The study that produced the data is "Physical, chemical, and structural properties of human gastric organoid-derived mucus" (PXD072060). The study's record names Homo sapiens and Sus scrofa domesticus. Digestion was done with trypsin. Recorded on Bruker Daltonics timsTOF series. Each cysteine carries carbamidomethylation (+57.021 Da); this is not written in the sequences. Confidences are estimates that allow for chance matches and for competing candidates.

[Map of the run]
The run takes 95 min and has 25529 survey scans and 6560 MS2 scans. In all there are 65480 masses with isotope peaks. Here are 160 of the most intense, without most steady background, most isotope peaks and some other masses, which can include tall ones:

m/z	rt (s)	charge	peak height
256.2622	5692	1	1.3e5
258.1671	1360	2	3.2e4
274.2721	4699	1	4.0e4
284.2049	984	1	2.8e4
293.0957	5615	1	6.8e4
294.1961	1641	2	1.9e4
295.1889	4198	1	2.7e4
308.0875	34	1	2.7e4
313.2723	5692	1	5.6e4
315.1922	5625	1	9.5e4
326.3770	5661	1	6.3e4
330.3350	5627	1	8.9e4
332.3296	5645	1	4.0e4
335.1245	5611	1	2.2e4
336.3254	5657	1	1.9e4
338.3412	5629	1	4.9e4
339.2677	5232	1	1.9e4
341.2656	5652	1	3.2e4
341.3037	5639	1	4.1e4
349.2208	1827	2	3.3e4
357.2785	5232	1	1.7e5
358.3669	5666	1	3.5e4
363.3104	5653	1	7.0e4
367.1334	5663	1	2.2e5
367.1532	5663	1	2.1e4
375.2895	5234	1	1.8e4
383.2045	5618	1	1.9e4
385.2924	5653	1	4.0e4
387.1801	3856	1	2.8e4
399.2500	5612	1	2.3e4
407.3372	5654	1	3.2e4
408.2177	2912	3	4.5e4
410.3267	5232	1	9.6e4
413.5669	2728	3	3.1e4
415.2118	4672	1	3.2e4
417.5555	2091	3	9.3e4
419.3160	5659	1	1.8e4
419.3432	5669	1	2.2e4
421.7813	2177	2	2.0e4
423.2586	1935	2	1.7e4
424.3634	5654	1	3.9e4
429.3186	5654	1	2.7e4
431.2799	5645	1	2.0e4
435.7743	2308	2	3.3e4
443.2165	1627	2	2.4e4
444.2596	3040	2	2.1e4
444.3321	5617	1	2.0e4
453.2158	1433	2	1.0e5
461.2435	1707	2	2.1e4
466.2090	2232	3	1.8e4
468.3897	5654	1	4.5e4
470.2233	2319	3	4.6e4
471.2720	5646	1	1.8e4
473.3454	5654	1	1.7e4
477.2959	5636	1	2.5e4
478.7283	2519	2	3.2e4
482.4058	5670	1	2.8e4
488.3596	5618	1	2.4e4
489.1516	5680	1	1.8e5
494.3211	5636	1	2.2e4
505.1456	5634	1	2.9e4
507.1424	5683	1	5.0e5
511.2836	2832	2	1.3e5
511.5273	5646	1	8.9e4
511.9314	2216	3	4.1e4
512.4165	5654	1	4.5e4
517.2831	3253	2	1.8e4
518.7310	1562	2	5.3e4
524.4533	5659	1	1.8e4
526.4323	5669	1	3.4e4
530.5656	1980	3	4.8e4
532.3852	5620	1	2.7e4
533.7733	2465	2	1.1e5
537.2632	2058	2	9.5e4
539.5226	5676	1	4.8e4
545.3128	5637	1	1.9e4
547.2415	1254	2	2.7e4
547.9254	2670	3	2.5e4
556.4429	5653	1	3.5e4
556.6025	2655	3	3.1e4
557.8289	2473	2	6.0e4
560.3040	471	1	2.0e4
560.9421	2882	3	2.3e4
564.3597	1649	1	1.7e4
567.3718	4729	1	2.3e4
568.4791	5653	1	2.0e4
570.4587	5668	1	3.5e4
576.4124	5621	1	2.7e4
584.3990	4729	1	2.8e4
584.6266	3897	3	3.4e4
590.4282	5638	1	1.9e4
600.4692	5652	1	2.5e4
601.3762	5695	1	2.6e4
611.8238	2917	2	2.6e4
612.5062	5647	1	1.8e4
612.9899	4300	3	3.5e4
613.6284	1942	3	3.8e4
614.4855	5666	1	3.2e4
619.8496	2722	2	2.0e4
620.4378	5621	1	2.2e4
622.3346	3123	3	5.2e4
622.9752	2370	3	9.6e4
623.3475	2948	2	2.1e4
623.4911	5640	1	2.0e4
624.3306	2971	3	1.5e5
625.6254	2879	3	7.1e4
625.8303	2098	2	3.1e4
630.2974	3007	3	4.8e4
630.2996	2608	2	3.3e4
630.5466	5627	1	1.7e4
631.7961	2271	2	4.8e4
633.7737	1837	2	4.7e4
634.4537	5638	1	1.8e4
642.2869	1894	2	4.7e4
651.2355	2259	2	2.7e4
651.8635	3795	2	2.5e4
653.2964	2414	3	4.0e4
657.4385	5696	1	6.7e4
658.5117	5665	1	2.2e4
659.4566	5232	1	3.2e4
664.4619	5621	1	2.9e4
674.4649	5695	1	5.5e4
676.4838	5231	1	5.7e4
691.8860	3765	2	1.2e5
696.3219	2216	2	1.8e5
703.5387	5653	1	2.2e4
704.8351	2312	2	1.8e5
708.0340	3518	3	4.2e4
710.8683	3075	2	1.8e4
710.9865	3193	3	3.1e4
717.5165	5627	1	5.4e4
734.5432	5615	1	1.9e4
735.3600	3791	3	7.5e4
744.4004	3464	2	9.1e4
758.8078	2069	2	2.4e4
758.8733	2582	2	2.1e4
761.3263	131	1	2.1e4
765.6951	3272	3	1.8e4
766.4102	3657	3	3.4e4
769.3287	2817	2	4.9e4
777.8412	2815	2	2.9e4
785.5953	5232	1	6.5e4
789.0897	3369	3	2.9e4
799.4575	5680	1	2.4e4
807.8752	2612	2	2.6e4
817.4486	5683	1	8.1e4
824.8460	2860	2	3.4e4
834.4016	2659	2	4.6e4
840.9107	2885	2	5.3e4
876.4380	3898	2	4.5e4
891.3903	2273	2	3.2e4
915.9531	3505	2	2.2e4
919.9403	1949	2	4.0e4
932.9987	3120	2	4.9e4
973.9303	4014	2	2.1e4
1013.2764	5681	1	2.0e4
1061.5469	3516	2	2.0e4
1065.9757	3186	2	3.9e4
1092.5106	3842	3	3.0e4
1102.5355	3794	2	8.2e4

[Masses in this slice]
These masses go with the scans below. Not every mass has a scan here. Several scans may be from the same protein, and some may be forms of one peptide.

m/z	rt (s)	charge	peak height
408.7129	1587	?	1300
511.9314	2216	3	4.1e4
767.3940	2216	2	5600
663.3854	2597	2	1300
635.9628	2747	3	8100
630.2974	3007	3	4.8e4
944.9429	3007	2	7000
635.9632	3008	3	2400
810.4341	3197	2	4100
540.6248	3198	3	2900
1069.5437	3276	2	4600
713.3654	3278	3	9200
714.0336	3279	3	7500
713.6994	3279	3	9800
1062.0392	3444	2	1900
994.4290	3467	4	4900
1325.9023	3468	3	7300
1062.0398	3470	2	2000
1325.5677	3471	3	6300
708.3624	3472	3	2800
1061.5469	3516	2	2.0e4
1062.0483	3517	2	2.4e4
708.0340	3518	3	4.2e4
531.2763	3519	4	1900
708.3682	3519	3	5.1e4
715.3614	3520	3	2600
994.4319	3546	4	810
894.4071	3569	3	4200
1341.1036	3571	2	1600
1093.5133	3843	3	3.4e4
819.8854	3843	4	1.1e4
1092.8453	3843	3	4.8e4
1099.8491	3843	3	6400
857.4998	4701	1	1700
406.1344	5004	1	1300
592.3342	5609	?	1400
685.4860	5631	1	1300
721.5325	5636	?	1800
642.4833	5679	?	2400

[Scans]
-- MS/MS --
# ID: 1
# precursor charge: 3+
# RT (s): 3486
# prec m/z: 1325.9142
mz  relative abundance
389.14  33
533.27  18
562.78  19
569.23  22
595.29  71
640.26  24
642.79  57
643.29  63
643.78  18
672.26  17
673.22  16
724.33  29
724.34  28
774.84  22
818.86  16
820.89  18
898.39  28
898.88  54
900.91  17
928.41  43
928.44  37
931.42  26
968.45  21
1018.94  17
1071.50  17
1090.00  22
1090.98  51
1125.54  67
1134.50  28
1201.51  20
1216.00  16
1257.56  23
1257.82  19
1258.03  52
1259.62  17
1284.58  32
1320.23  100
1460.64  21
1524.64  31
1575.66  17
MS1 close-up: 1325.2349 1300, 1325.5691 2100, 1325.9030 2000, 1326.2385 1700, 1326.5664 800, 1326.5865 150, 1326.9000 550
Assignment: CEVPGGPESDTFAISCETQICSTYCPVGFEYQER at M+2
Estimated confidence: 0.85
Protein: Mucin-5AC (A0A4X1UH20, Sus scrofa)
Annotation: y(4) 595.29; y(5) 724.33; y(7) 928.41; y(9)²⁺ 562.78; y(10) 1284.58; y(10)²⁺ 642.79; y(12)²⁺ 774.84; y(14)²⁺ 898.39; y(16)²⁺ 1018.94; b(3) 389.14; b(14) 1460.64; y(10)²⁺ isotope 643.29

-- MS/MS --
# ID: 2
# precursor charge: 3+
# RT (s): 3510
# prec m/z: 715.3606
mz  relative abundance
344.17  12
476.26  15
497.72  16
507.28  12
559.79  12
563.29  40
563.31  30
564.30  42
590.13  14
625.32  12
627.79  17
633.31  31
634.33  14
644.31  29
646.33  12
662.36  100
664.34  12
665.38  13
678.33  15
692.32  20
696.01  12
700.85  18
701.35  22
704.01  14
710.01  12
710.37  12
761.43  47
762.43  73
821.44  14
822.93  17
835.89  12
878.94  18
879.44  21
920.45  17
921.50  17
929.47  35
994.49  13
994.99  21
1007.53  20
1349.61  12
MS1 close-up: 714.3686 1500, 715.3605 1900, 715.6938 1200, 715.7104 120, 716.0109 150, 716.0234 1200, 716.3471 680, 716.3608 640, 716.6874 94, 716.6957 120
Assignment: no confident match

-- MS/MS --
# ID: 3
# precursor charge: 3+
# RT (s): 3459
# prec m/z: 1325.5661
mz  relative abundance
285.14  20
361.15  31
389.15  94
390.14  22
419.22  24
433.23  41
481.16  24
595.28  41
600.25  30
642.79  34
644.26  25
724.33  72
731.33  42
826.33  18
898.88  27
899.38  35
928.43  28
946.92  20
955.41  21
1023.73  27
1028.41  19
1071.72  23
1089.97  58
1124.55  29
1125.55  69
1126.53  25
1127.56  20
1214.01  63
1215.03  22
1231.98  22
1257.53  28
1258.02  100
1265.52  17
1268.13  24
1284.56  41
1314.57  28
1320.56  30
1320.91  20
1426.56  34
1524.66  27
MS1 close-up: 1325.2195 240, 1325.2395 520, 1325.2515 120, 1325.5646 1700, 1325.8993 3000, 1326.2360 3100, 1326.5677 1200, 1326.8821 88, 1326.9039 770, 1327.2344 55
Assignment: CEVPGGPESDTFAISCETQICSTYCPVGFEYQER at M+1
Estimated confidence: 0.90
Protein: Mucin-5AC (A0A4X1UH20, Sus scrofa)
Annotation: y(4) 595.28; y(5) 724.33; y(7) 928.43; y(9) 1124.55; y(10) 1284.56; y(10)²⁺ 642.79; y(19)²⁺ 1214.01; y(20)²⁺ 1257.53; b(3) 389.15; b(6) 600.25; b(8) 826.33; b(10) 1028.41; a(3) 361.15; y(9) isotope 1125.55; y(20)²⁺ isotope 1258.02

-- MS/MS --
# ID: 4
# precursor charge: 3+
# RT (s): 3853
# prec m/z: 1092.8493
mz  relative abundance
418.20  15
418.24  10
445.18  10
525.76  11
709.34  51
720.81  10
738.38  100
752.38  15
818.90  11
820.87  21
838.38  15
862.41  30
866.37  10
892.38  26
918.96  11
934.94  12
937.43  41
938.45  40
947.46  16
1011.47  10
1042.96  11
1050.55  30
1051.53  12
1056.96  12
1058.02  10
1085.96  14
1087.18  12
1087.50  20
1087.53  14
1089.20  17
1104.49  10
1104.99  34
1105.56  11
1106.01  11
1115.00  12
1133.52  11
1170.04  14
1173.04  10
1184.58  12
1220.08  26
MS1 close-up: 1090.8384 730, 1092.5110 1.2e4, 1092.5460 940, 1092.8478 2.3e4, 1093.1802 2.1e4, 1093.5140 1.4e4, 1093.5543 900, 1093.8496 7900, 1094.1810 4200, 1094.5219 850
Assignment: VLVDNYFCGAEDGLSCPQSIIVEYQQDR at M+1
Estimated confidence: 0.90
Protein: Mucin-5AC (A0A4X1UH20, Sus scrofa)
Annotation: y(3) 418.20; y(5) 709.34; y(6) 838.38; y(7) 937.43; y(8)²⁺ 525.76; y(12)²⁺ 738.38; b(8) 1011.47; y(16)-NH3²⁺ 938.45

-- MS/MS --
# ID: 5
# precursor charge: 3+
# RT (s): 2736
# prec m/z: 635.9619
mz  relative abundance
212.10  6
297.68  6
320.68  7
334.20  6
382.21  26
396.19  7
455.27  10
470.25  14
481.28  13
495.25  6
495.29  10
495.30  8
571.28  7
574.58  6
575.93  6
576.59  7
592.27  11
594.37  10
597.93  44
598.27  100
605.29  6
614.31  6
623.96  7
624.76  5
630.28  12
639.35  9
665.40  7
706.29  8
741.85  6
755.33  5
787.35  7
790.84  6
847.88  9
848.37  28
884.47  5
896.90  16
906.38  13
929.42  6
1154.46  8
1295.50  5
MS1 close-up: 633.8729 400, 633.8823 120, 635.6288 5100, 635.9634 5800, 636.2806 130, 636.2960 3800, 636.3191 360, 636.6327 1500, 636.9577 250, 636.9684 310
Assignment: LPGGAVVASCSDM(+15.99)SSHWK at M+1
Estimated confidence: 0.98
Protein: Mucin-5AC (A0A4X1UH20, Sus scrofa)
Annotation: y(3) 470.25; y(6)²⁺ 396.19; y(7) 906.38; y(13)²⁺ 755.33; y(14)²⁺ 790.84; y(16)²⁺ 847.88; y(17)³⁺ 597.93; b(6) 495.29; b(7) 594.37; b(8) 665.40; y(17)³⁺ isotope 598.27; y(16)²⁺ isotope 848.37

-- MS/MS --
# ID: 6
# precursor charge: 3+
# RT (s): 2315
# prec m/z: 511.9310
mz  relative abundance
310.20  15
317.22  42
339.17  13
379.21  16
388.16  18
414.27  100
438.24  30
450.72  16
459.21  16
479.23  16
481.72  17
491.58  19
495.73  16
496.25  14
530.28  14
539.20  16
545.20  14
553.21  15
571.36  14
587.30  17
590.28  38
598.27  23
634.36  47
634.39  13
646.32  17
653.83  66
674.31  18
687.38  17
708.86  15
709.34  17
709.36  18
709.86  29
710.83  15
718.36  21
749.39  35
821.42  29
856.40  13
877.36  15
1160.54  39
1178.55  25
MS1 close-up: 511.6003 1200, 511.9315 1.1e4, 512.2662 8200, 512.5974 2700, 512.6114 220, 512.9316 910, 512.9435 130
Assignment: VQKPTCAN(+0.98)GYPAVK
Estimated confidence: 0.99
Protein: Mucin-5AC (A0A4X1UH20, Sus scrofa)
Annotation: y(3) 317.22; y(4) 414.27; y(6) 634.36; y(7) 749.39; y(11) 1178.55; y(12)²⁺ 653.83; b(8)²⁺ 450.72; b(9)²⁺ 479.23; y(11)-H2O 1160.54; y(13)-H2O²⁺ 708.86; y(13)-NH3²⁺ 709.34; internal-PTCAN(+0.98) 545.20; y(13)-H2O²⁺ isotope 709.36

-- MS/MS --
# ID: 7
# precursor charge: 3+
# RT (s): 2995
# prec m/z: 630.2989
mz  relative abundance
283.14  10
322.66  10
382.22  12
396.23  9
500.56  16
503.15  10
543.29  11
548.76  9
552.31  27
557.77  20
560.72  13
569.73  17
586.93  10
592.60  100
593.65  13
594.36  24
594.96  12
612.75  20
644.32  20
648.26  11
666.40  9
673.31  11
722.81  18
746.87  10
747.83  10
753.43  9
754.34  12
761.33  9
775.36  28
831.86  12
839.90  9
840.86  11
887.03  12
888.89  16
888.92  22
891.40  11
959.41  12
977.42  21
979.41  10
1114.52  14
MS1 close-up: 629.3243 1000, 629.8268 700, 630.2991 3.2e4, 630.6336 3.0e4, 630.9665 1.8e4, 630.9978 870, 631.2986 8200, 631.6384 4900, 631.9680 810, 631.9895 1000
Assignment: LPGGAVVASCSDMSSHWK
Estimated confidence: 0.90
Protein: Mucin-5AC (A0A4X1UH20, Sus scrofa)
Annotation: y(5) 644.32; y(6) 775.36; y(8) 977.42; y(10)²⁺ 612.75; y(11)²⁺ 648.26; y(17)³⁺ 592.60; b(5) 396.23; b(7) 594.36; b(12) 1114.52; y(8)-H2O 959.41; y(9)-NH3²⁺ 560.72; internal-PGGA 283.14

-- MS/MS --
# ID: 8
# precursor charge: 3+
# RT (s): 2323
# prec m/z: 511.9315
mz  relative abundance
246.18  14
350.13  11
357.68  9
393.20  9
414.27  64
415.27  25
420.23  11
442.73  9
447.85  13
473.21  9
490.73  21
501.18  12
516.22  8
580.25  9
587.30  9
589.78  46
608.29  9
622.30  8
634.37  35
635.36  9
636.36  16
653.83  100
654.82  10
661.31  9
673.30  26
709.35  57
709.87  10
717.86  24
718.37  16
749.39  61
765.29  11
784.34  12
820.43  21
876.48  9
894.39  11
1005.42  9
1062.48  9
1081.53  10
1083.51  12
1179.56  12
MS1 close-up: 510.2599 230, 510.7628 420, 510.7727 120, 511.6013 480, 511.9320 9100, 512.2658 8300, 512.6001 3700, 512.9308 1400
Same precursor as scan 6 and at about the same time. The peaks in common include that scan's y(4), y(6), y(7) and y(12)²⁺.
Assignment: VQKPTCAN(+0.98)GYPAVK
Estimated confidence: 0.99
Protein: Mucin-5AC (A0A4X1UH20, Sus scrofa)
Annotation: y(2) 246.18; y(4) 414.27; y(6) 634.37; y(7) 749.39; y(8) 820.43; y(9)²⁺ 490.73; y(11)²⁺ 589.78; y(12)²⁺ 653.83; y(13)²⁺ 717.86; b(6)²⁺ 357.68; b(7)²⁺ 393.20; y(13)-NH3²⁺ 709.35

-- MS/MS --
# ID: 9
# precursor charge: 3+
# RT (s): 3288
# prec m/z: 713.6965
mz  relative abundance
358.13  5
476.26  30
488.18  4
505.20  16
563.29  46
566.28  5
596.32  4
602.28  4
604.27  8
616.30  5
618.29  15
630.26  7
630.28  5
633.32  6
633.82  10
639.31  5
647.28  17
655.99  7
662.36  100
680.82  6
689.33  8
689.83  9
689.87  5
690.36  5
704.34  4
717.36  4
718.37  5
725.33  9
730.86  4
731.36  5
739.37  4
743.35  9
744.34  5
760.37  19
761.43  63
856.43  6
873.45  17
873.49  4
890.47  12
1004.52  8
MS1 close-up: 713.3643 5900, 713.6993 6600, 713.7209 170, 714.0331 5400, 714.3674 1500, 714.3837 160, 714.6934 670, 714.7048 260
Assignment: GVM(+15.99)TNQIIFNNEVVSPGFR at M+1
Estimated confidence: 0.95
Protein: Mucin-5AC (A0A4X1UH20, Sus scrofa)
Annotation: y(4) 476.26; y(5) 563.29; y(6) 662.36; y(7) 761.43; y(8) 890.47; y(9) 1004.52; y(11)²⁺ 633.32; y(12)²⁺ 689.87; b(6) 647.28; b(7) 760.37; b(8) 873.45; b(6)-NH3 630.26; b(7)-NH3 743.35; b(8)-NH3 856.43; internal-NNE 358.13; internal-FNNE 505.20; y(11)²⁺ isotope 633.82

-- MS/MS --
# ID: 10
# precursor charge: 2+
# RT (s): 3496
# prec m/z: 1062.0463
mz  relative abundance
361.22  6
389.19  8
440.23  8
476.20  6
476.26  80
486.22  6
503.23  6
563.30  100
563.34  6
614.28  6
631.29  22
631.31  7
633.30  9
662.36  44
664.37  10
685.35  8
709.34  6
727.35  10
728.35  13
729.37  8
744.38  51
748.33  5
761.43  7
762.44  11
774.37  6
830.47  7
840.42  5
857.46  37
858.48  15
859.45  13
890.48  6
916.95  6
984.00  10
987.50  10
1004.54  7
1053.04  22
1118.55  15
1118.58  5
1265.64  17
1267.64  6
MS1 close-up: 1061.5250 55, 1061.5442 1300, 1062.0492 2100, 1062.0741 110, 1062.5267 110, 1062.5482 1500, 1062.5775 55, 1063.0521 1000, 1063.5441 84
Assignment: GVMTNQIIFNNEVVSPGFR at M+1
Estimated confidence: 0.99
Protein: Mucin-5AC (A0A4X1UH20, Sus scrofa)
Annotation: y(4) 476.26; y(5) 563.30; y(6) 662.36; y(7) 761.43; y(8) 890.48; y(11) 1265.64; b(4) 389.19; b(5) 503.23; b(6) 631.29; b(7) 744.38; b(8) 857.46; b(9) 1004.54; b(10) 1118.55; b(7)-NH3 727.35; b(8)-NH3 840.42; b(9)-NH3 987.50; precursor-NH3²⁺ 1053.04; b(7)-NH3 isotope 728.35; y(7) isotope 762.44

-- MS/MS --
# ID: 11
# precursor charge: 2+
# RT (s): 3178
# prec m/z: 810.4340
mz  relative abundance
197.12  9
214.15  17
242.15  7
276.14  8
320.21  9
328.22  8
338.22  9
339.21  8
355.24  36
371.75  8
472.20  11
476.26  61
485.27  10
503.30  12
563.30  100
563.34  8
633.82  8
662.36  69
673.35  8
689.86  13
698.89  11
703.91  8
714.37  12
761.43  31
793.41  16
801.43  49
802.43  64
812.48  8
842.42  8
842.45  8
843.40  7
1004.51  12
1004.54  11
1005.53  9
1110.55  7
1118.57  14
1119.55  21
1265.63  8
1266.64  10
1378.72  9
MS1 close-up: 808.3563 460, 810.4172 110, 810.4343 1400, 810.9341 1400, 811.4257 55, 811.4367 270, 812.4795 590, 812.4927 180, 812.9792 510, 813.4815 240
Assignment: QIIFNNEVVSPGFR
Estimated confidence: 0.99
Protein: Mucin-5AC (A0A4X1UH20, Sus scrofa)
Annotation: y(4) 476.26; y(5) 563.30; y(6) 662.36; y(7) 761.43; y(9) 1004.51; y(10) 1118.57; y(11) 1265.63; y(12) 1378.72; y(12)²⁺ 689.86; b(2) 242.15; b(3) 355.24; b(4)-NH3 485.27; b(7)-NH3 842.42; a(2) 214.15; precursor-H2O²⁺ 801.43; y(11) isotope 1266.64

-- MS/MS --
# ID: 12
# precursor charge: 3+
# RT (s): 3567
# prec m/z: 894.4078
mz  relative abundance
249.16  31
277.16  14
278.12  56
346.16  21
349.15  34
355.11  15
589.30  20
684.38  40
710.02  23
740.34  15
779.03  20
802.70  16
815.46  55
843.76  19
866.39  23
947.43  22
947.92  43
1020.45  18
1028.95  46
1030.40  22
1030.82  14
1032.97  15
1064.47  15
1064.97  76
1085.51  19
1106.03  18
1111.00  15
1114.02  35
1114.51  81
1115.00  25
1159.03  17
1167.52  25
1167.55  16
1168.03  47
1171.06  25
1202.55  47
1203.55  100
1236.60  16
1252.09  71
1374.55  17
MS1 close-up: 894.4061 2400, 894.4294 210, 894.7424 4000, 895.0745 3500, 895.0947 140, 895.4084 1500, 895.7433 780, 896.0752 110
Assignment: LYPAGSIIYEETDLSGHCYYAVC
Estimated confidence: 0.90
Protein: Mucin-5AC (A0A4X1UH20, Sus scrofa)
Annotation: y(2) 278.12; y(3) 349.15; b(2) 277.16; b(6) 589.30; b(8) 815.46; b(11) 1236.60; b(19)²⁺ 1085.51; b(21)²⁺ 1202.55; b(22)²⁺ 1252.09; b(7)-H2O 684.38; a(2) 249.16

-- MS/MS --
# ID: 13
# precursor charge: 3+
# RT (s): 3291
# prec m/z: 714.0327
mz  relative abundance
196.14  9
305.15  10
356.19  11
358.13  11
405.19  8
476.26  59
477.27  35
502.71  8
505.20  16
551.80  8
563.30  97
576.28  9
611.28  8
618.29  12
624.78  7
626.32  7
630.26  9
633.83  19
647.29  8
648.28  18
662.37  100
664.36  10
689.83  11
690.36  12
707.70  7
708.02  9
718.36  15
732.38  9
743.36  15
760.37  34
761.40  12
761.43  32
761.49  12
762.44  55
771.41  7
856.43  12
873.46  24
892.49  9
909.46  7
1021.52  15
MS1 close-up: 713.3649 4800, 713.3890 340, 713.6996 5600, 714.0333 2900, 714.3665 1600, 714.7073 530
Assignment: GVM(+15.99)TNQIIFNNEVVSPGFR at M+2
Estimated confidence: 0.75
Lower-ranked matches: GVM(+15.99)TNQIIFN(+0.98)NEVVSPGFR at M+1, 0.05; GVM(+15.99)TNQIIFNN(+0.98)EVVSPGFR at M+1, 0.05
Protein: Mucin-5AC (A0A4X1UH20, Sus scrofa)
Annotation for the leading candidate: y(5) 563.30; y(6) 662.37; y(7) 761.43; b(4) 405.19; b(6) 647.29; b(7) 760.37; b(8) 873.46; y(16)-NH3²⁺ 909.46; b(6)-NH3 630.26; b(8)-NH3 856.43; internal-NQI 356.19; y(7) isotope 762.44

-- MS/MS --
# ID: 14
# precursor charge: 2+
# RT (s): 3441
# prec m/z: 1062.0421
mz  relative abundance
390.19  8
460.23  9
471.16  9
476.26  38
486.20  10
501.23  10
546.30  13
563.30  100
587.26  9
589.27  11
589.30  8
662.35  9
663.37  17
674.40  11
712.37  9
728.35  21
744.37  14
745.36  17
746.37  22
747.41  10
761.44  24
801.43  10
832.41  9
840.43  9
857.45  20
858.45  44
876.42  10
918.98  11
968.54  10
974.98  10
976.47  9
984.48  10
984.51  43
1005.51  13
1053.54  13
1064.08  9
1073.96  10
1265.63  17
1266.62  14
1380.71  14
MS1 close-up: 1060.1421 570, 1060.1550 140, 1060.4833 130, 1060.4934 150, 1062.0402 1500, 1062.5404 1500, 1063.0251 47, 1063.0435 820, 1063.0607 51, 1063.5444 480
Assignment: GVMTN(+0.98)QIIFNNEVVSPGFR
Estimated confidence: 0.45
Lower-ranked matches: GVMTNQIIFNN(+0.98)EVVSPGFR, 0.25; GVMTNQ(+0.98)IIFNNEVVSPGFR, 0.10; GVMTNQIIFNNEVVSPGFR at M+1, 0.05
Protein: Mucin-5AC (A0A4X1UH20, Sus scrofa)
Annotation for the leading candidate: y(4) 476.26; y(5) 563.30; y(6) 662.35; y(7) 761.44; y(11) 1265.63; b(7) 745.36; b(8) 858.45; b(9) 1005.51; y(14)-H2O²⁺ 801.43; y(17)-H2O²⁺ 974.98; b(5)-H2O 486.20; b(8)-H2O 840.43; precursor-NH3²⁺ 1053.54

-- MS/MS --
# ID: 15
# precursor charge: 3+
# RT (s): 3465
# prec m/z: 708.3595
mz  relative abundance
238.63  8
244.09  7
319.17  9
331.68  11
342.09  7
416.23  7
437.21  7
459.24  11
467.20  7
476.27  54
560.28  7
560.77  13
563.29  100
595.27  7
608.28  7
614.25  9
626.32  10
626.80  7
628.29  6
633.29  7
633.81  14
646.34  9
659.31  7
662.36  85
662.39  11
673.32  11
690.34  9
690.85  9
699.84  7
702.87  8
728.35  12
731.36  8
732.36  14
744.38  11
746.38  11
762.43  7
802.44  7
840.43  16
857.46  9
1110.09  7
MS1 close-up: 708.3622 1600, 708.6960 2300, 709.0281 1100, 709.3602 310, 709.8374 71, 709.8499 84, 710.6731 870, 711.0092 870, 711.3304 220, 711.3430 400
Assignment: GVMTNQIIFNN(+0.98)EVVSPGFR
Estimated confidence: 0.45
Lower-ranked matches: GVMTNQIIFN(+0.98)NEVVSPGFR, 0.40
Protein: Mucin-5AC (A0A4X1UH20, Sus scrofa)
Annotation for the leading candidate: y(4) 476.27; y(4)²⁺ 238.63; y(5) 563.29; y(6) 662.36; y(6)²⁺ 331.68; y(10)²⁺ 560.28; y(11)²⁺ 633.81; y(12)²⁺ 690.34; b(7) 744.38; b(8) 857.46; y(4)-NH3 459.24; b(6)-NH3 614.25; b(8)-NH3 840.43

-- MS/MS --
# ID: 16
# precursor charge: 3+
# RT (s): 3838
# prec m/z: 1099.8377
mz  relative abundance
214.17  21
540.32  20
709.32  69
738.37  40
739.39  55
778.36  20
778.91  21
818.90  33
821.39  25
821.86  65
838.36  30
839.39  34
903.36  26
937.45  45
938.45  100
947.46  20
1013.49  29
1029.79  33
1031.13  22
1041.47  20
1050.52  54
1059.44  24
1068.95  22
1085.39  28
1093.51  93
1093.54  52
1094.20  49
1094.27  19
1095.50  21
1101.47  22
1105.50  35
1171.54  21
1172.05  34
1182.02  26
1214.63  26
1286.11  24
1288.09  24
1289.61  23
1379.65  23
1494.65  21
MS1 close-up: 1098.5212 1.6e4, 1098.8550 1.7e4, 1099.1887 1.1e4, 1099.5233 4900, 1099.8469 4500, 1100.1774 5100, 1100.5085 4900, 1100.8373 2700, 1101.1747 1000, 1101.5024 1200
Assignment: VLVDNYFCGAEDGLSCPQSIIVEYQQDR and a sodium ion in place of a proton (+21.982 Da), position not fixed by the fragments
Estimated confidence: 0.40
Protein: Mucin-5AC (A0A4X1UH20, Sus scrofa), if the peptide is right
Annotation: y(5) 709.32; y(6) 838.36; y(7) 937.45; y(8) 1050.52; y(12)²⁺ 738.37; y(16)-NH3²⁺ 938.45

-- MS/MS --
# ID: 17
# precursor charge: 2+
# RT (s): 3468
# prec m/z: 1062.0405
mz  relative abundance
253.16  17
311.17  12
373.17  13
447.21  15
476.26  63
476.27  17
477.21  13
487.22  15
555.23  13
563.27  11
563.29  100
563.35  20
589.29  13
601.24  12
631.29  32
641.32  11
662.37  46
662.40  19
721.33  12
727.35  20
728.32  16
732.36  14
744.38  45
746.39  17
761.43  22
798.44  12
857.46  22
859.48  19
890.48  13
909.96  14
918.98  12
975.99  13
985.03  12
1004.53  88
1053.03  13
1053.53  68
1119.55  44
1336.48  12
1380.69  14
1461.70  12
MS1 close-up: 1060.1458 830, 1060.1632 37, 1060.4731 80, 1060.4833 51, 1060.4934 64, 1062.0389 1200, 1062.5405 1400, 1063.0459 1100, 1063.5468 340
Against scan 11, this peptide measures about 503.21 Da heavier. Recurring here: scan 11's y(4), y(5), y(6) and y(7).
Assignment: GVMTNQIIFN(+0.98)NEVVSPGFR
Estimated confidence: 0.95
Protein: Mucin-5AC (A0A4X1UH20, Sus scrofa)
Annotation: y(4) 476.26; y(5) 563.29; y(6) 662.37; y(7) 761.43; y(8) 890.48; b(6) 631.29; b(7) 744.38; b(8) 857.46; b(9) 1004.53; b(10) 1119.55; b(13) 1461.70; y(16)-NH3²⁺ 909.96; b(7)-NH3 727.35; precursor-H2O²⁺ 1053.03; precursor-NH3²⁺ 1053.53

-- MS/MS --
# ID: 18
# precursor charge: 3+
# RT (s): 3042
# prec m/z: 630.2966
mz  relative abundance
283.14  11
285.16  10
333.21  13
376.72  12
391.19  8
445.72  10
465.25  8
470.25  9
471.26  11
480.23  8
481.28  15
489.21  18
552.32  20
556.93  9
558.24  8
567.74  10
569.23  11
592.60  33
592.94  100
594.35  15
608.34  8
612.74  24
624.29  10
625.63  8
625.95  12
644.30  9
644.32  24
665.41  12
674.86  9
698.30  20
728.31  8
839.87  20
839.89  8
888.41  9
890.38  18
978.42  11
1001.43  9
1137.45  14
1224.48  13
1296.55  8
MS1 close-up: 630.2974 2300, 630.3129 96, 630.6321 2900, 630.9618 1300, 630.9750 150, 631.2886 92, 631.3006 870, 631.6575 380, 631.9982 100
The same precursor as scan 7. The peaks in common include that scan's b(7), y(5), y(10)²⁺ and y(17)³⁺.
Assignment: LPGGAVVASCSDMSSHWK
Estimated confidence: 0.99
Protein: Mucin-5AC (A0A4X1UH20, Sus scrofa)
Annotation: y(3) 470.25; y(5) 644.32; y(7) 890.38; y(8)²⁺ 489.21; y(9) 1137.45; y(9)²⁺ 569.23; y(10) 1224.48; y(10)²⁺ 612.74; y(16)²⁺ 839.87; y(17)²⁺ 888.41; y(17)³⁺ 592.60; b(7) 594.35; b(8) 665.41; precursor-H2O³⁺ 624.29; internal-GGAV 285.16; internal-PGGAVV 481.28

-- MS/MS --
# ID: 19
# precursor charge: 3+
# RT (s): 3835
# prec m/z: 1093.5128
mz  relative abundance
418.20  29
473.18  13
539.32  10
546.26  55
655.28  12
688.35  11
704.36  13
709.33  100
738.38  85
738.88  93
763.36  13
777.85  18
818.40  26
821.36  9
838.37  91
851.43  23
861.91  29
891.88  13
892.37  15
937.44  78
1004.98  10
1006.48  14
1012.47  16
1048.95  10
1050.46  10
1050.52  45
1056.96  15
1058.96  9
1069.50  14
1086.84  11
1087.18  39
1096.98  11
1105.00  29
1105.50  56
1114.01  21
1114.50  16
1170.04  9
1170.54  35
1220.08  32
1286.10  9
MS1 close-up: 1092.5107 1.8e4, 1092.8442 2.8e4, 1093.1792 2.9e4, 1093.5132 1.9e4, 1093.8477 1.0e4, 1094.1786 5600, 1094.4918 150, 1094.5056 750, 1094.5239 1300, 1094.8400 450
Assignment: VLVDNYFCGAEDGLSCPQSIIVEYQQDR at M+3
Estimated confidence: 0.90
Protein: Mucin-5AC (A0A4X1UH20, Sus scrofa)
Annotation: y(3) 418.20; y(4) 546.26; y(5) 709.33; y(6) 838.37; y(7) 937.44; y(8) 1050.52; y(12)²⁺ 738.38; y(13)²⁺ 818.40; y(14)²⁺ 861.91; b(6) 704.36; b(7) 851.43; precursor-NH3³⁺ 1086.84; internal-SCPQ 473.18; y(12)²⁺ isotope 738.88; precursor-NH3³⁺ isotope 1087.18

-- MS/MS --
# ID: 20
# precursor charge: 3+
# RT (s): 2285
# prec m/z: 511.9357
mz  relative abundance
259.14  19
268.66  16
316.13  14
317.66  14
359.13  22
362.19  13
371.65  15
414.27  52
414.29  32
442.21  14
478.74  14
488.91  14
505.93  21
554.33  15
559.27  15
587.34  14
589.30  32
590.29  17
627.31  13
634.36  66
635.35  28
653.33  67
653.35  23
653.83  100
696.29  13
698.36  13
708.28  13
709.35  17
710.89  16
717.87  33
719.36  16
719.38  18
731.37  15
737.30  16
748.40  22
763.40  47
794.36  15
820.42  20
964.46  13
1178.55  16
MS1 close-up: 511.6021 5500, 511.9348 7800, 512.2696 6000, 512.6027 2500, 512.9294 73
Assignment: VQKPTCANGYPAVK at M+1
Estimated confidence: 0.75
Lower-ranked matches: VEKPTCANGYPAVK, 0.15; VQKPTCAN(+0.98)GYPAVK, 0.10
Protein: Mucin-5AC (A0A4X1UH20, Sus scrofa)
Annotation for the leading candidate: y(4) 414.27; y(6) 634.36; y(7) 748.40; y(11)²⁺ 589.30; y(12)²⁺ 653.33; b(5) 554.33; b(9)²⁺ 478.74; y(7)-NH3 731.37; b(5)-H2O²⁺ 268.66; precursor-NH3³⁺ 505.93; y(12)²⁺ isotope 653.83

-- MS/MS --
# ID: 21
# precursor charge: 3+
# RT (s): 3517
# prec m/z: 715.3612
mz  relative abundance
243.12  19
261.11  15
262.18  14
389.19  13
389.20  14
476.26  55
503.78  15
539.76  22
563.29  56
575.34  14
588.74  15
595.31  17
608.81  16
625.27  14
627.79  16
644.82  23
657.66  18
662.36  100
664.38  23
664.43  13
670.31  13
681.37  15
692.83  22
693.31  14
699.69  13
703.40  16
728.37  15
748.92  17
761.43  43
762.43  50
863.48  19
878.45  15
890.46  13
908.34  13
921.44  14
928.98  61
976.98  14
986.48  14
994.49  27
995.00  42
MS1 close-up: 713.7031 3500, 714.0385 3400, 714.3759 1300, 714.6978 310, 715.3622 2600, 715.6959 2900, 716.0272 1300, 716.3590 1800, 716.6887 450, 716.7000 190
Assignment: GVMTNQIIFNNEVVSPGFR + a sodium ion in place of a proton (+21.982 Da) (site open)
Estimated confidence: 0.40
Protein: Mucin-5AC (A0A4X1UH20, Sus scrofa), if the peptide is right
Annotation: y(4) 476.26; y(5) 563.29; y(6) 662.36; y(7) 761.43; y(15)²⁺ 878.45; y(16)²⁺ 928.98; y(17)²⁺ 994.49; b(4) 389.19

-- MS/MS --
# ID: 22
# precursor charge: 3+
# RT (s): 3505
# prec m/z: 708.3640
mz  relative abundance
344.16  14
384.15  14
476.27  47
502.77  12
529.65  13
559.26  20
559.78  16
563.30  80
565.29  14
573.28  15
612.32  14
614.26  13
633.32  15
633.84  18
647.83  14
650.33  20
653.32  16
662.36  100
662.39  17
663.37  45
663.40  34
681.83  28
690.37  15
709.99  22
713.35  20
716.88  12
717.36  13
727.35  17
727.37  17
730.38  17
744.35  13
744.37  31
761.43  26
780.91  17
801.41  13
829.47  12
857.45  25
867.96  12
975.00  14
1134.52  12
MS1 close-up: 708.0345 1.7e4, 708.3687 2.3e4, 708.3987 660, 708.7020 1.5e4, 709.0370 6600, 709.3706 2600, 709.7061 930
Assignment: GVMTNQIIFNNEVVSPGFR at M+1
Estimated confidence: 0.80
Lower-ranked matches: GVMTNQIIFNN(+0.98)EVVSPGFR, 0.05
Protein: Mucin-5AC (A0A4X1UH20, Sus scrofa)
Annotation for the leading candidate: y(4) 476.27; y(5) 563.30; y(6) 662.36; y(7) 761.43; y(9)²⁺ 502.77; y(10)²⁺ 559.78; y(11)²⁺ 633.32; y(16)³⁺ 612.32; b(7) 744.37; b(8) 857.45; y(14)-H2O²⁺ 801.41; y(17)-NH3²⁺ 975.00; b(6)-NH3 614.26; b(7)-NH3 727.35; internal-TNQ 344.16

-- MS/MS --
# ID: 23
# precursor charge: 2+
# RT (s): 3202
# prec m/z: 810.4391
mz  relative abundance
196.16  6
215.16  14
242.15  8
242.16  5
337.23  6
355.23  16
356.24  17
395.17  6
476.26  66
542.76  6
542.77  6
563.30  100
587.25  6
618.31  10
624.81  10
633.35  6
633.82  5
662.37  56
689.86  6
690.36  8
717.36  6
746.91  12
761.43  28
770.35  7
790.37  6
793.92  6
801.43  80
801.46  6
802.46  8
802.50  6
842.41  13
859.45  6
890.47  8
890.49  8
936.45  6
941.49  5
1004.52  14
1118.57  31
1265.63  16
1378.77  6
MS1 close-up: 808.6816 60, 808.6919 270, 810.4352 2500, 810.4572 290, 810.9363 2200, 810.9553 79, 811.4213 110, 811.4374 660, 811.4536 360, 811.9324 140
Same precursor as scan 11 and at about the same time. The peaks in common include that scan's y(4), y(5), y(6), y(7), y(9), y(10), y(11) and y(12)²⁺.
Assignment: QIIFNNEVVSPGFR
Estimated confidence: 0.99
Protein: Mucin-5AC (A0A4X1UH20, Sus scrofa)
Annotation: y(4) 476.26; y(5) 563.30; y(6) 662.37; y(7) 761.43; y(8) 890.47; y(9) 1004.52; y(10) 1118.57; y(11) 1265.63; y(12)²⁺ 689.86; b(3) 355.23; y(11)-NH3²⁺ 624.81; b(7)-NH3 842.41; b(8)-NH3 941.49; precursor-H2O²⁺ 801.43; y(12)²⁺ isotope 690.36

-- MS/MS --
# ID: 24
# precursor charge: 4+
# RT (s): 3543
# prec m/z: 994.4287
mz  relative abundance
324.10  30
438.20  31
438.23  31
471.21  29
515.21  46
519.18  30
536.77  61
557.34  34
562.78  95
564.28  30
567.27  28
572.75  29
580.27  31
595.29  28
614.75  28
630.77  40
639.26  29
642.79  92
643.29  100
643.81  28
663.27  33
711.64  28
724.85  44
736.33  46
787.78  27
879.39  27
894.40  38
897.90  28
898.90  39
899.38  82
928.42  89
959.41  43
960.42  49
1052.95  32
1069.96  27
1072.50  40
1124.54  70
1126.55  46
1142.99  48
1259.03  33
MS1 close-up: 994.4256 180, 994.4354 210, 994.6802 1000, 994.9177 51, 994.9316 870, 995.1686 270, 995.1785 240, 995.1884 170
Assignment: CEVPGGPESDTFAISCETQICSTYCPVGFEYQER at M+1
Estimated confidence: 0.55
Protein: Mucin-5AC (A0A4X1UH20, Sus scrofa), if the peptide is right
Annotation: y(4) 595.29; y(7) 928.42; y(9) 1124.54; y(9)²⁺ 562.78; y(10)²⁺ 642.79; internal-PGGPE 438.20; y(10)²⁺ isotope 643.29

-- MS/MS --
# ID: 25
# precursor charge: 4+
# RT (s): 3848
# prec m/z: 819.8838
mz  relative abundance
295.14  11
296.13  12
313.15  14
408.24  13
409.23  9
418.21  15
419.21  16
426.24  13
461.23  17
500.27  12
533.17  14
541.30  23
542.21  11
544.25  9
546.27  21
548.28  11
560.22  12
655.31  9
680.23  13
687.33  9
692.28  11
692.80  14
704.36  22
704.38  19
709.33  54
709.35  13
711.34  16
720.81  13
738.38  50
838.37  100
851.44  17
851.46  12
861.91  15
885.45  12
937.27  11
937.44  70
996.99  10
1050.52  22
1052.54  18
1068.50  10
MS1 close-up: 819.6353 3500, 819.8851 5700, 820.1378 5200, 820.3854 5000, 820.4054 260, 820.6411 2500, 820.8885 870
Assignment: VLVDNYFCGAEDGLSCPQSIIVEYQQDR at M+1
Estimated confidence: 0.90
Protein: Mucin-5AC (A0A4X1UH20, Sus scrofa)
Annotation: y(3) 418.21; y(4) 546.27; y(5) 709.33; y(6) 838.37; y(7) 937.44; y(8) 1050.52; y(12)²⁺ 738.38; y(14)²⁺ 861.91; b(5) 541.30; b(6) 704.36; b(7) 851.44; b(9) 1068.50; b(6)-NH3 687.33; internal-PQS-H2O 295.14; internal-PQS 313.15; internal-PQSI 426.24

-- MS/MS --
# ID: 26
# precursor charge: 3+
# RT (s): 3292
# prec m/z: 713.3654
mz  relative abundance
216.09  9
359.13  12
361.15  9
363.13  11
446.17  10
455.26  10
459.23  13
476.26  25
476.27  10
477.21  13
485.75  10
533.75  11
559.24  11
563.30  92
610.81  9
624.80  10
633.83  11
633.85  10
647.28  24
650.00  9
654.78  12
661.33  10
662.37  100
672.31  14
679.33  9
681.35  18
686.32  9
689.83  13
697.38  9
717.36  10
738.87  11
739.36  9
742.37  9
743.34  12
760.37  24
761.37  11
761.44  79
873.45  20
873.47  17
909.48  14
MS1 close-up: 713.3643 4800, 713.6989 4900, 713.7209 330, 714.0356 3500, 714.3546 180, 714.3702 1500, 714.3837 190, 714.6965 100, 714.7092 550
Compared with scan 17, the neutral mass is about 15.01 Da heavier. Recurring here: that scan's y(4), y(5), y(6) and y(7).
Assignment: GVM(+15.99)TNQIIFNNEVVSPGFR
Estimated confidence: 0.90
Protein: Mucin-5AC (A0A4X1UH20, Sus scrofa)
Annotation: y(4) 476.26; y(5) 563.30; y(6) 662.37; y(7) 761.44; b(6) 647.28; b(7) 760.37; b(8) 873.45; y(4)-NH3 459.23; y(11)-NH3²⁺ 624.80; y(12)-NH3²⁺ 681.35; b(7)-NH3 743.34

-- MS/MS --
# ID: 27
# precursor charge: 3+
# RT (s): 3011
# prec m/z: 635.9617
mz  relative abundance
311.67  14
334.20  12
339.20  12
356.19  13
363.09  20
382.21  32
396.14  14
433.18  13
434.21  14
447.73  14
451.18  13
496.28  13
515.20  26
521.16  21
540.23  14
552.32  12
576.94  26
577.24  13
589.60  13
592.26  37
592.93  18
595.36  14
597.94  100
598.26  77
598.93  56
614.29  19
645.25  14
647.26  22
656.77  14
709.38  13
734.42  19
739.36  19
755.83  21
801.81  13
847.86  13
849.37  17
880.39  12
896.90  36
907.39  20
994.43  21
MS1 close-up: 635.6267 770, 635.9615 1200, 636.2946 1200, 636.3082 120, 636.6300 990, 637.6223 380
Assignment: LPGGAVVASCSDM(+15.99)SSHWK at M+1
Estimated confidence: 0.45
Protein: Mucin-5AC (A0A4X1UH20, Sus scrofa), if the peptide is right
Annotation: y(16)²⁺ 847.86; y(11)-H2O²⁺ 647.26; b(9)-H2O 734.42; precursor-CH4SO³⁺ 614.29

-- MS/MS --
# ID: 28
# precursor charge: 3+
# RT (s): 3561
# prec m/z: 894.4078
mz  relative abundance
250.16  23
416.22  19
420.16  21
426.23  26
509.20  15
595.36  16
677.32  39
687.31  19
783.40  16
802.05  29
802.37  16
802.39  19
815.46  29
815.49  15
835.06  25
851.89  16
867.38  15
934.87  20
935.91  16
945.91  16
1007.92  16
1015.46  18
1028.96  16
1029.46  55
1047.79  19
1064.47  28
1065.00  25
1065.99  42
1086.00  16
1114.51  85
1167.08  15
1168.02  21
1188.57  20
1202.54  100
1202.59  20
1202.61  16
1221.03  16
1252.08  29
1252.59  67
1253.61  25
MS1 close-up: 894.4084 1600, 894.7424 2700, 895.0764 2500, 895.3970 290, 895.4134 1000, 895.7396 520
Assignment: LYPAGSIIYEETDLSGHCYYAVC
Estimated confidence: 0.25
Protein: Mucin-5AC (A0A4X1UH20, Sus scrofa), if the peptide is right
Annotation: b(8) 815.46; b(21)²⁺ 1202.54; b(22)²⁺ 1252.08; b(22)²⁺ isotope 1252.59

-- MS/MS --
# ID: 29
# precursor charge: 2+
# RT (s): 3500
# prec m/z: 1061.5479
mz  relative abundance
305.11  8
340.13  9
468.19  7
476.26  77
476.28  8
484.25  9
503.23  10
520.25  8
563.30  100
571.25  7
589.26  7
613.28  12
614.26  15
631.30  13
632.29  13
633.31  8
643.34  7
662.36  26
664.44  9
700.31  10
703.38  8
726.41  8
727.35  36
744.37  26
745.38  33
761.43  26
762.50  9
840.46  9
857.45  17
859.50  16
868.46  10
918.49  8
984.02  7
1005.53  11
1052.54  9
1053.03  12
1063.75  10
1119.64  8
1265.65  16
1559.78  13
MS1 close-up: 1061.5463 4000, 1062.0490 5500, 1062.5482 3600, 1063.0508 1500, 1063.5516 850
Relative to scan 17, this peptide measures about 0.99 Da lighter. Recurring here: scan 17's b(6), b(7), b(8), y(4), y(5), y(6) and y(7).
Assignment: GVMTNQIIFNNEVVSPGFR
Estimated confidence: 0.90
Protein: Mucin-5AC (A0A4X1UH20, Sus scrofa)
Annotation: y(4) 476.26; y(5) 563.30; y(6) 662.36; y(7) 761.43; y(11) 1265.65; y(11)²⁺ 633.31; b(5) 503.23; b(6) 631.30; b(7) 744.37; b(8) 857.45; b(14) 1559.78; b(6)-H2O 613.28; b(6)-NH3 614.26; b(7)-NH3 727.35; precursor-H2O²⁺ 1052.54; precursor-NH3²⁺ 1053.03

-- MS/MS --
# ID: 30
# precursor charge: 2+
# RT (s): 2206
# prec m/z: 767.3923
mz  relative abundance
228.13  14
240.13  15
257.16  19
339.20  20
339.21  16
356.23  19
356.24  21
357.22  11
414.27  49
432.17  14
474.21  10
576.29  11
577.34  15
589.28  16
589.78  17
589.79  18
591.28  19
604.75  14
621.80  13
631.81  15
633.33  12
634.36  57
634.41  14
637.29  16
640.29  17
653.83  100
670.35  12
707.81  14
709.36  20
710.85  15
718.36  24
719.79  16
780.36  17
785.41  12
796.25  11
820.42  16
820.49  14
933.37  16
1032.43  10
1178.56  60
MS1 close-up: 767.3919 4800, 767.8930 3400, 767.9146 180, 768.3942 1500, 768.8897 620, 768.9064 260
Same neutral mass as scan 6, at another charge, but 2 min earlier. Recurring here: scan 6's y(4), y(6), y(11) and y(12)²⁺.
Assignment: VQKPTCAN(+0.98)GYPAVK
Estimated confidence: 0.99
Protein: Mucin-5AC (A0A4X1UH20, Sus scrofa)
Annotation: y(4) 414.27; y(5) 577.34; y(6) 634.36; y(8) 820.42; y(11) 1178.56; y(11)²⁺ 589.78; y(12)²⁺ 653.83; b(2) 228.13; b(3) 356.23; b(7) 785.41; y(13)-NH3²⁺ 709.36; b(3)-NH3 339.20

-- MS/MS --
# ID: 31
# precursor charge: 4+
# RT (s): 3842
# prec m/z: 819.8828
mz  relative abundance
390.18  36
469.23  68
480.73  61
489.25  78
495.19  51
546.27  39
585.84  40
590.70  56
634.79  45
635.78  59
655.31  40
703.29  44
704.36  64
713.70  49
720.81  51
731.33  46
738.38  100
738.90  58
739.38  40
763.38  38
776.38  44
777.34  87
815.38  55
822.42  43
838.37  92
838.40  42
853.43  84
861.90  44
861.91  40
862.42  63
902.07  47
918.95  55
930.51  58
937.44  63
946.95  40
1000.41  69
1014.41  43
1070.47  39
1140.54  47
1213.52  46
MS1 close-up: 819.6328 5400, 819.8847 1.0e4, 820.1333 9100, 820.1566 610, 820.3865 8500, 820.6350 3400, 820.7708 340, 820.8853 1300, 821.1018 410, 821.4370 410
Assignment: VLVDNYFCGAEDGLSCPQSIIVEYQQDR at M+1
Estimated confidence: 0.90
Protein: Mucin-5AC (A0A4X1UH20, Sus scrofa)
Annotation: y(4) 546.27; y(6) 838.37; y(7) 937.44; y(7)²⁺ 469.23; y(12)²⁺ 738.38; y(14)²⁺ 861.91; y(16)²⁺ 946.95; b(6) 704.36; precursor-NH3⁴⁺ 815.38; y(14)²⁺ isotope 862.42

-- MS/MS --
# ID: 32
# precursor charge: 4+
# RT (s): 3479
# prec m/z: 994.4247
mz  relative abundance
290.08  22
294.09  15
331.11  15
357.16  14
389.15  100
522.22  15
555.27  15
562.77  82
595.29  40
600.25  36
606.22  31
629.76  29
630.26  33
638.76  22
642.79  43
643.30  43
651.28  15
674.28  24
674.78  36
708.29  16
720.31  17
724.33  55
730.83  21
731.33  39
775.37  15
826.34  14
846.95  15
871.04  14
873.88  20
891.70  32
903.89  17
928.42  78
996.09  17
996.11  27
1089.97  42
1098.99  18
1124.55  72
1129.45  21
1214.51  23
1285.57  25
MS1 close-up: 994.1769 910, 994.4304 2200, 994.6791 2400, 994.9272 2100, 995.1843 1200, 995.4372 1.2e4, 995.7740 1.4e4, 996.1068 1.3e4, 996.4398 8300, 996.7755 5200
Assignment: CEVPGGPESDTFAISCETQICSTYCPVGFEYQER at M+1
Estimated confidence: 0.85
Lower-ranked matches: CEVPGGPESDTFAISCETQ(+0.98)ICSTYCPVGFEYQER, 0.05
Protein: Mucin-5AC (A0A4X1UH20, Sus scrofa)
Annotation for the leading candidate: y(4) 595.29; y(5) 724.33; y(7) 928.42; y(9) 1124.55; y(9)²⁺ 562.77; y(10)²⁺ 642.79; b(2) 290.08; b(3) 389.15; b(6) 600.25; b(8) 826.34; b(11) 1129.45; internal-CPV 357.16

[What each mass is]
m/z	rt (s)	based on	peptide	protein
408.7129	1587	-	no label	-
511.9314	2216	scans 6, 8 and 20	VQKPTCAN(+0.98)GYPAVK	Mucin-5AC (A0A4X1UH20)
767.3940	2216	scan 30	VQKPTCAN(+0.98)GYPAVK	Mucin-5AC (A0A4X1UH20)
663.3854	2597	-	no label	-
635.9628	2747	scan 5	LPGGAVVASCSDM(+15.99)SSHWK at M+1	Mucin-5AC (A0A4X1UH20)
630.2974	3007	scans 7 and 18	LPGGAVVASCSDMSSHWK	Mucin-5AC (A0A4X1UH20)
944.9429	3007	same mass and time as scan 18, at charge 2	LPGGAVVASCSDMSSHWK	Mucin-5AC (A0A4X1UH20)
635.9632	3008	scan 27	LPGGAVVASCSDM(+15.99)SSHWK at M+1 (only a guess)	Mucin-5AC (A0A4X1UH20), if the peptide is right
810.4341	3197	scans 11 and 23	QIIFNNEVVSPGFR	Mucin-5AC (A0A4X1UH20)
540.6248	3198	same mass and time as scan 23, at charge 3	QIIFNNEVVSPGFR	Mucin-5AC (A0A4X1UH20)
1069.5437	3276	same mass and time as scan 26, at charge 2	GVM(+15.99)TNQIIFNNEVVSPGFR	Mucin-5AC (A0A4X1UH20)
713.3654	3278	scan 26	GVM(+15.99)TNQIIFNNEVVSPGFR	Mucin-5AC (A0A4X1UH20)
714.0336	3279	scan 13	GVM(+15.99)TNQIIFNNEVVSPGFR at M+2 (uncertain)	Mucin-5AC (A0A4X1UH20)
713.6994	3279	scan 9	GVM(+15.99)TNQIIFNNEVVSPGFR at M+1	Mucin-5AC (A0A4X1UH20)
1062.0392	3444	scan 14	GVMTN(+0.98)QIIFNNEVVSPGFR (modification uncertain)	Mucin-5AC (A0A4X1UH20)
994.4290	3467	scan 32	CEVPGGPESDTFAISCETQICSTYCPVGFEYQER at M+1	Mucin-5AC (A0A4X1UH20)
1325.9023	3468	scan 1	CEVPGGPESDTFAISCETQICSTYCPVGFEYQER at M+2	Mucin-5AC (A0A4X1UH20)
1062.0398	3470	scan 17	GVMTNQIIFN(+0.98)NEVVSPGFR	Mucin-5AC (A0A4X1UH20)
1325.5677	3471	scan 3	CEVPGGPESDTFAISCETQICSTYCPVGFEYQER at M+1	Mucin-5AC (A0A4X1UH20)
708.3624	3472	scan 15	GVMTNQIIFNN(+0.98)EVVSPGFR (site uncertain)	Mucin-5AC (A0A4X1UH20)
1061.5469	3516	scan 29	GVMTNQIIFNNEVVSPGFR	Mucin-5AC (A0A4X1UH20)
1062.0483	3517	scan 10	GVMTNQIIFNNEVVSPGFR at M+1	Mucin-5AC (A0A4X1UH20)
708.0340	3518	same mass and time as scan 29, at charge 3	GVMTNQIIFNNEVVSPGFR	Mucin-5AC (A0A4X1UH20)
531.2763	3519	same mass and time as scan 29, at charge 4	GVMTNQIIFNNEVVSPGFR	Mucin-5AC (A0A4X1UH20)
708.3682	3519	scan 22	GVMTNQIIFNNEVVSPGFR at M+1 (uncertain)	Mucin-5AC (A0A4X1UH20)
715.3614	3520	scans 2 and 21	GVMTNQIIFNNEVVSPGFR with a sodium ion in place of a proton (+21.982 Da) (unlocalised) (only a guess)	Mucin-5AC (A0A4X1UH20), if the peptide is right
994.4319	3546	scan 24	CEVPGGPESDTFAISCETQICSTYCPVGFEYQER at M+1 (uncertain)	Mucin-5AC (A0A4X1UH20), if the peptide is right
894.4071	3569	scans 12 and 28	LYPAGSIIYEETDLSGHCYYAVC	Mucin-5AC (A0A4X1UH20)
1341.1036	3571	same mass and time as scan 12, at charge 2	LYPAGSIIYEETDLSGHCYYAVC	Mucin-5AC (A0A4X1UH20)
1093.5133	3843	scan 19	VLVDNYFCGAEDGLSCPQSIIVEYQQDR at M+3	Mucin-5AC (A0A4X1UH20)
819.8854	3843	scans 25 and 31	VLVDNYFCGAEDGLSCPQSIIVEYQQDR at M+1	Mucin-5AC (A0A4X1UH20)
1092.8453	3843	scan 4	VLVDNYFCGAEDGLSCPQSIIVEYQQDR at M+1	Mucin-5AC (A0A4X1UH20)
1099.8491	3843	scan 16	VLVDNYFCGAEDGLSCPQSIIVEYQQDR + a sodium ion in place of a proton (+21.982 Da) (site open) (only a guess)	Mucin-5AC (A0A4X1UH20), if the peptide is right
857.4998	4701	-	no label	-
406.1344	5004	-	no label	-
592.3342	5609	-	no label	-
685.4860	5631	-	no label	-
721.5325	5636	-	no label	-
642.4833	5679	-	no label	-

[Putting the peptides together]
- Scans 1, 3, 4, 5, 6, 7, 8, 9, 10, 11, 12, 13, 14, 15, 17, 18, 19, 20, 22, 23, 25, 26, 29, 30, 31 and 32: 7 peptides of Mucin-5AC (A0A4X1UH20, Sus scrofa). These scans cover residues 2582-2604, 2675-2688, 2741-2768, 2778-2796, 2857-2874 and 3160-3193 of its 3404 residues. Scans 16, 21, 24, 27 and 28 may belong here too.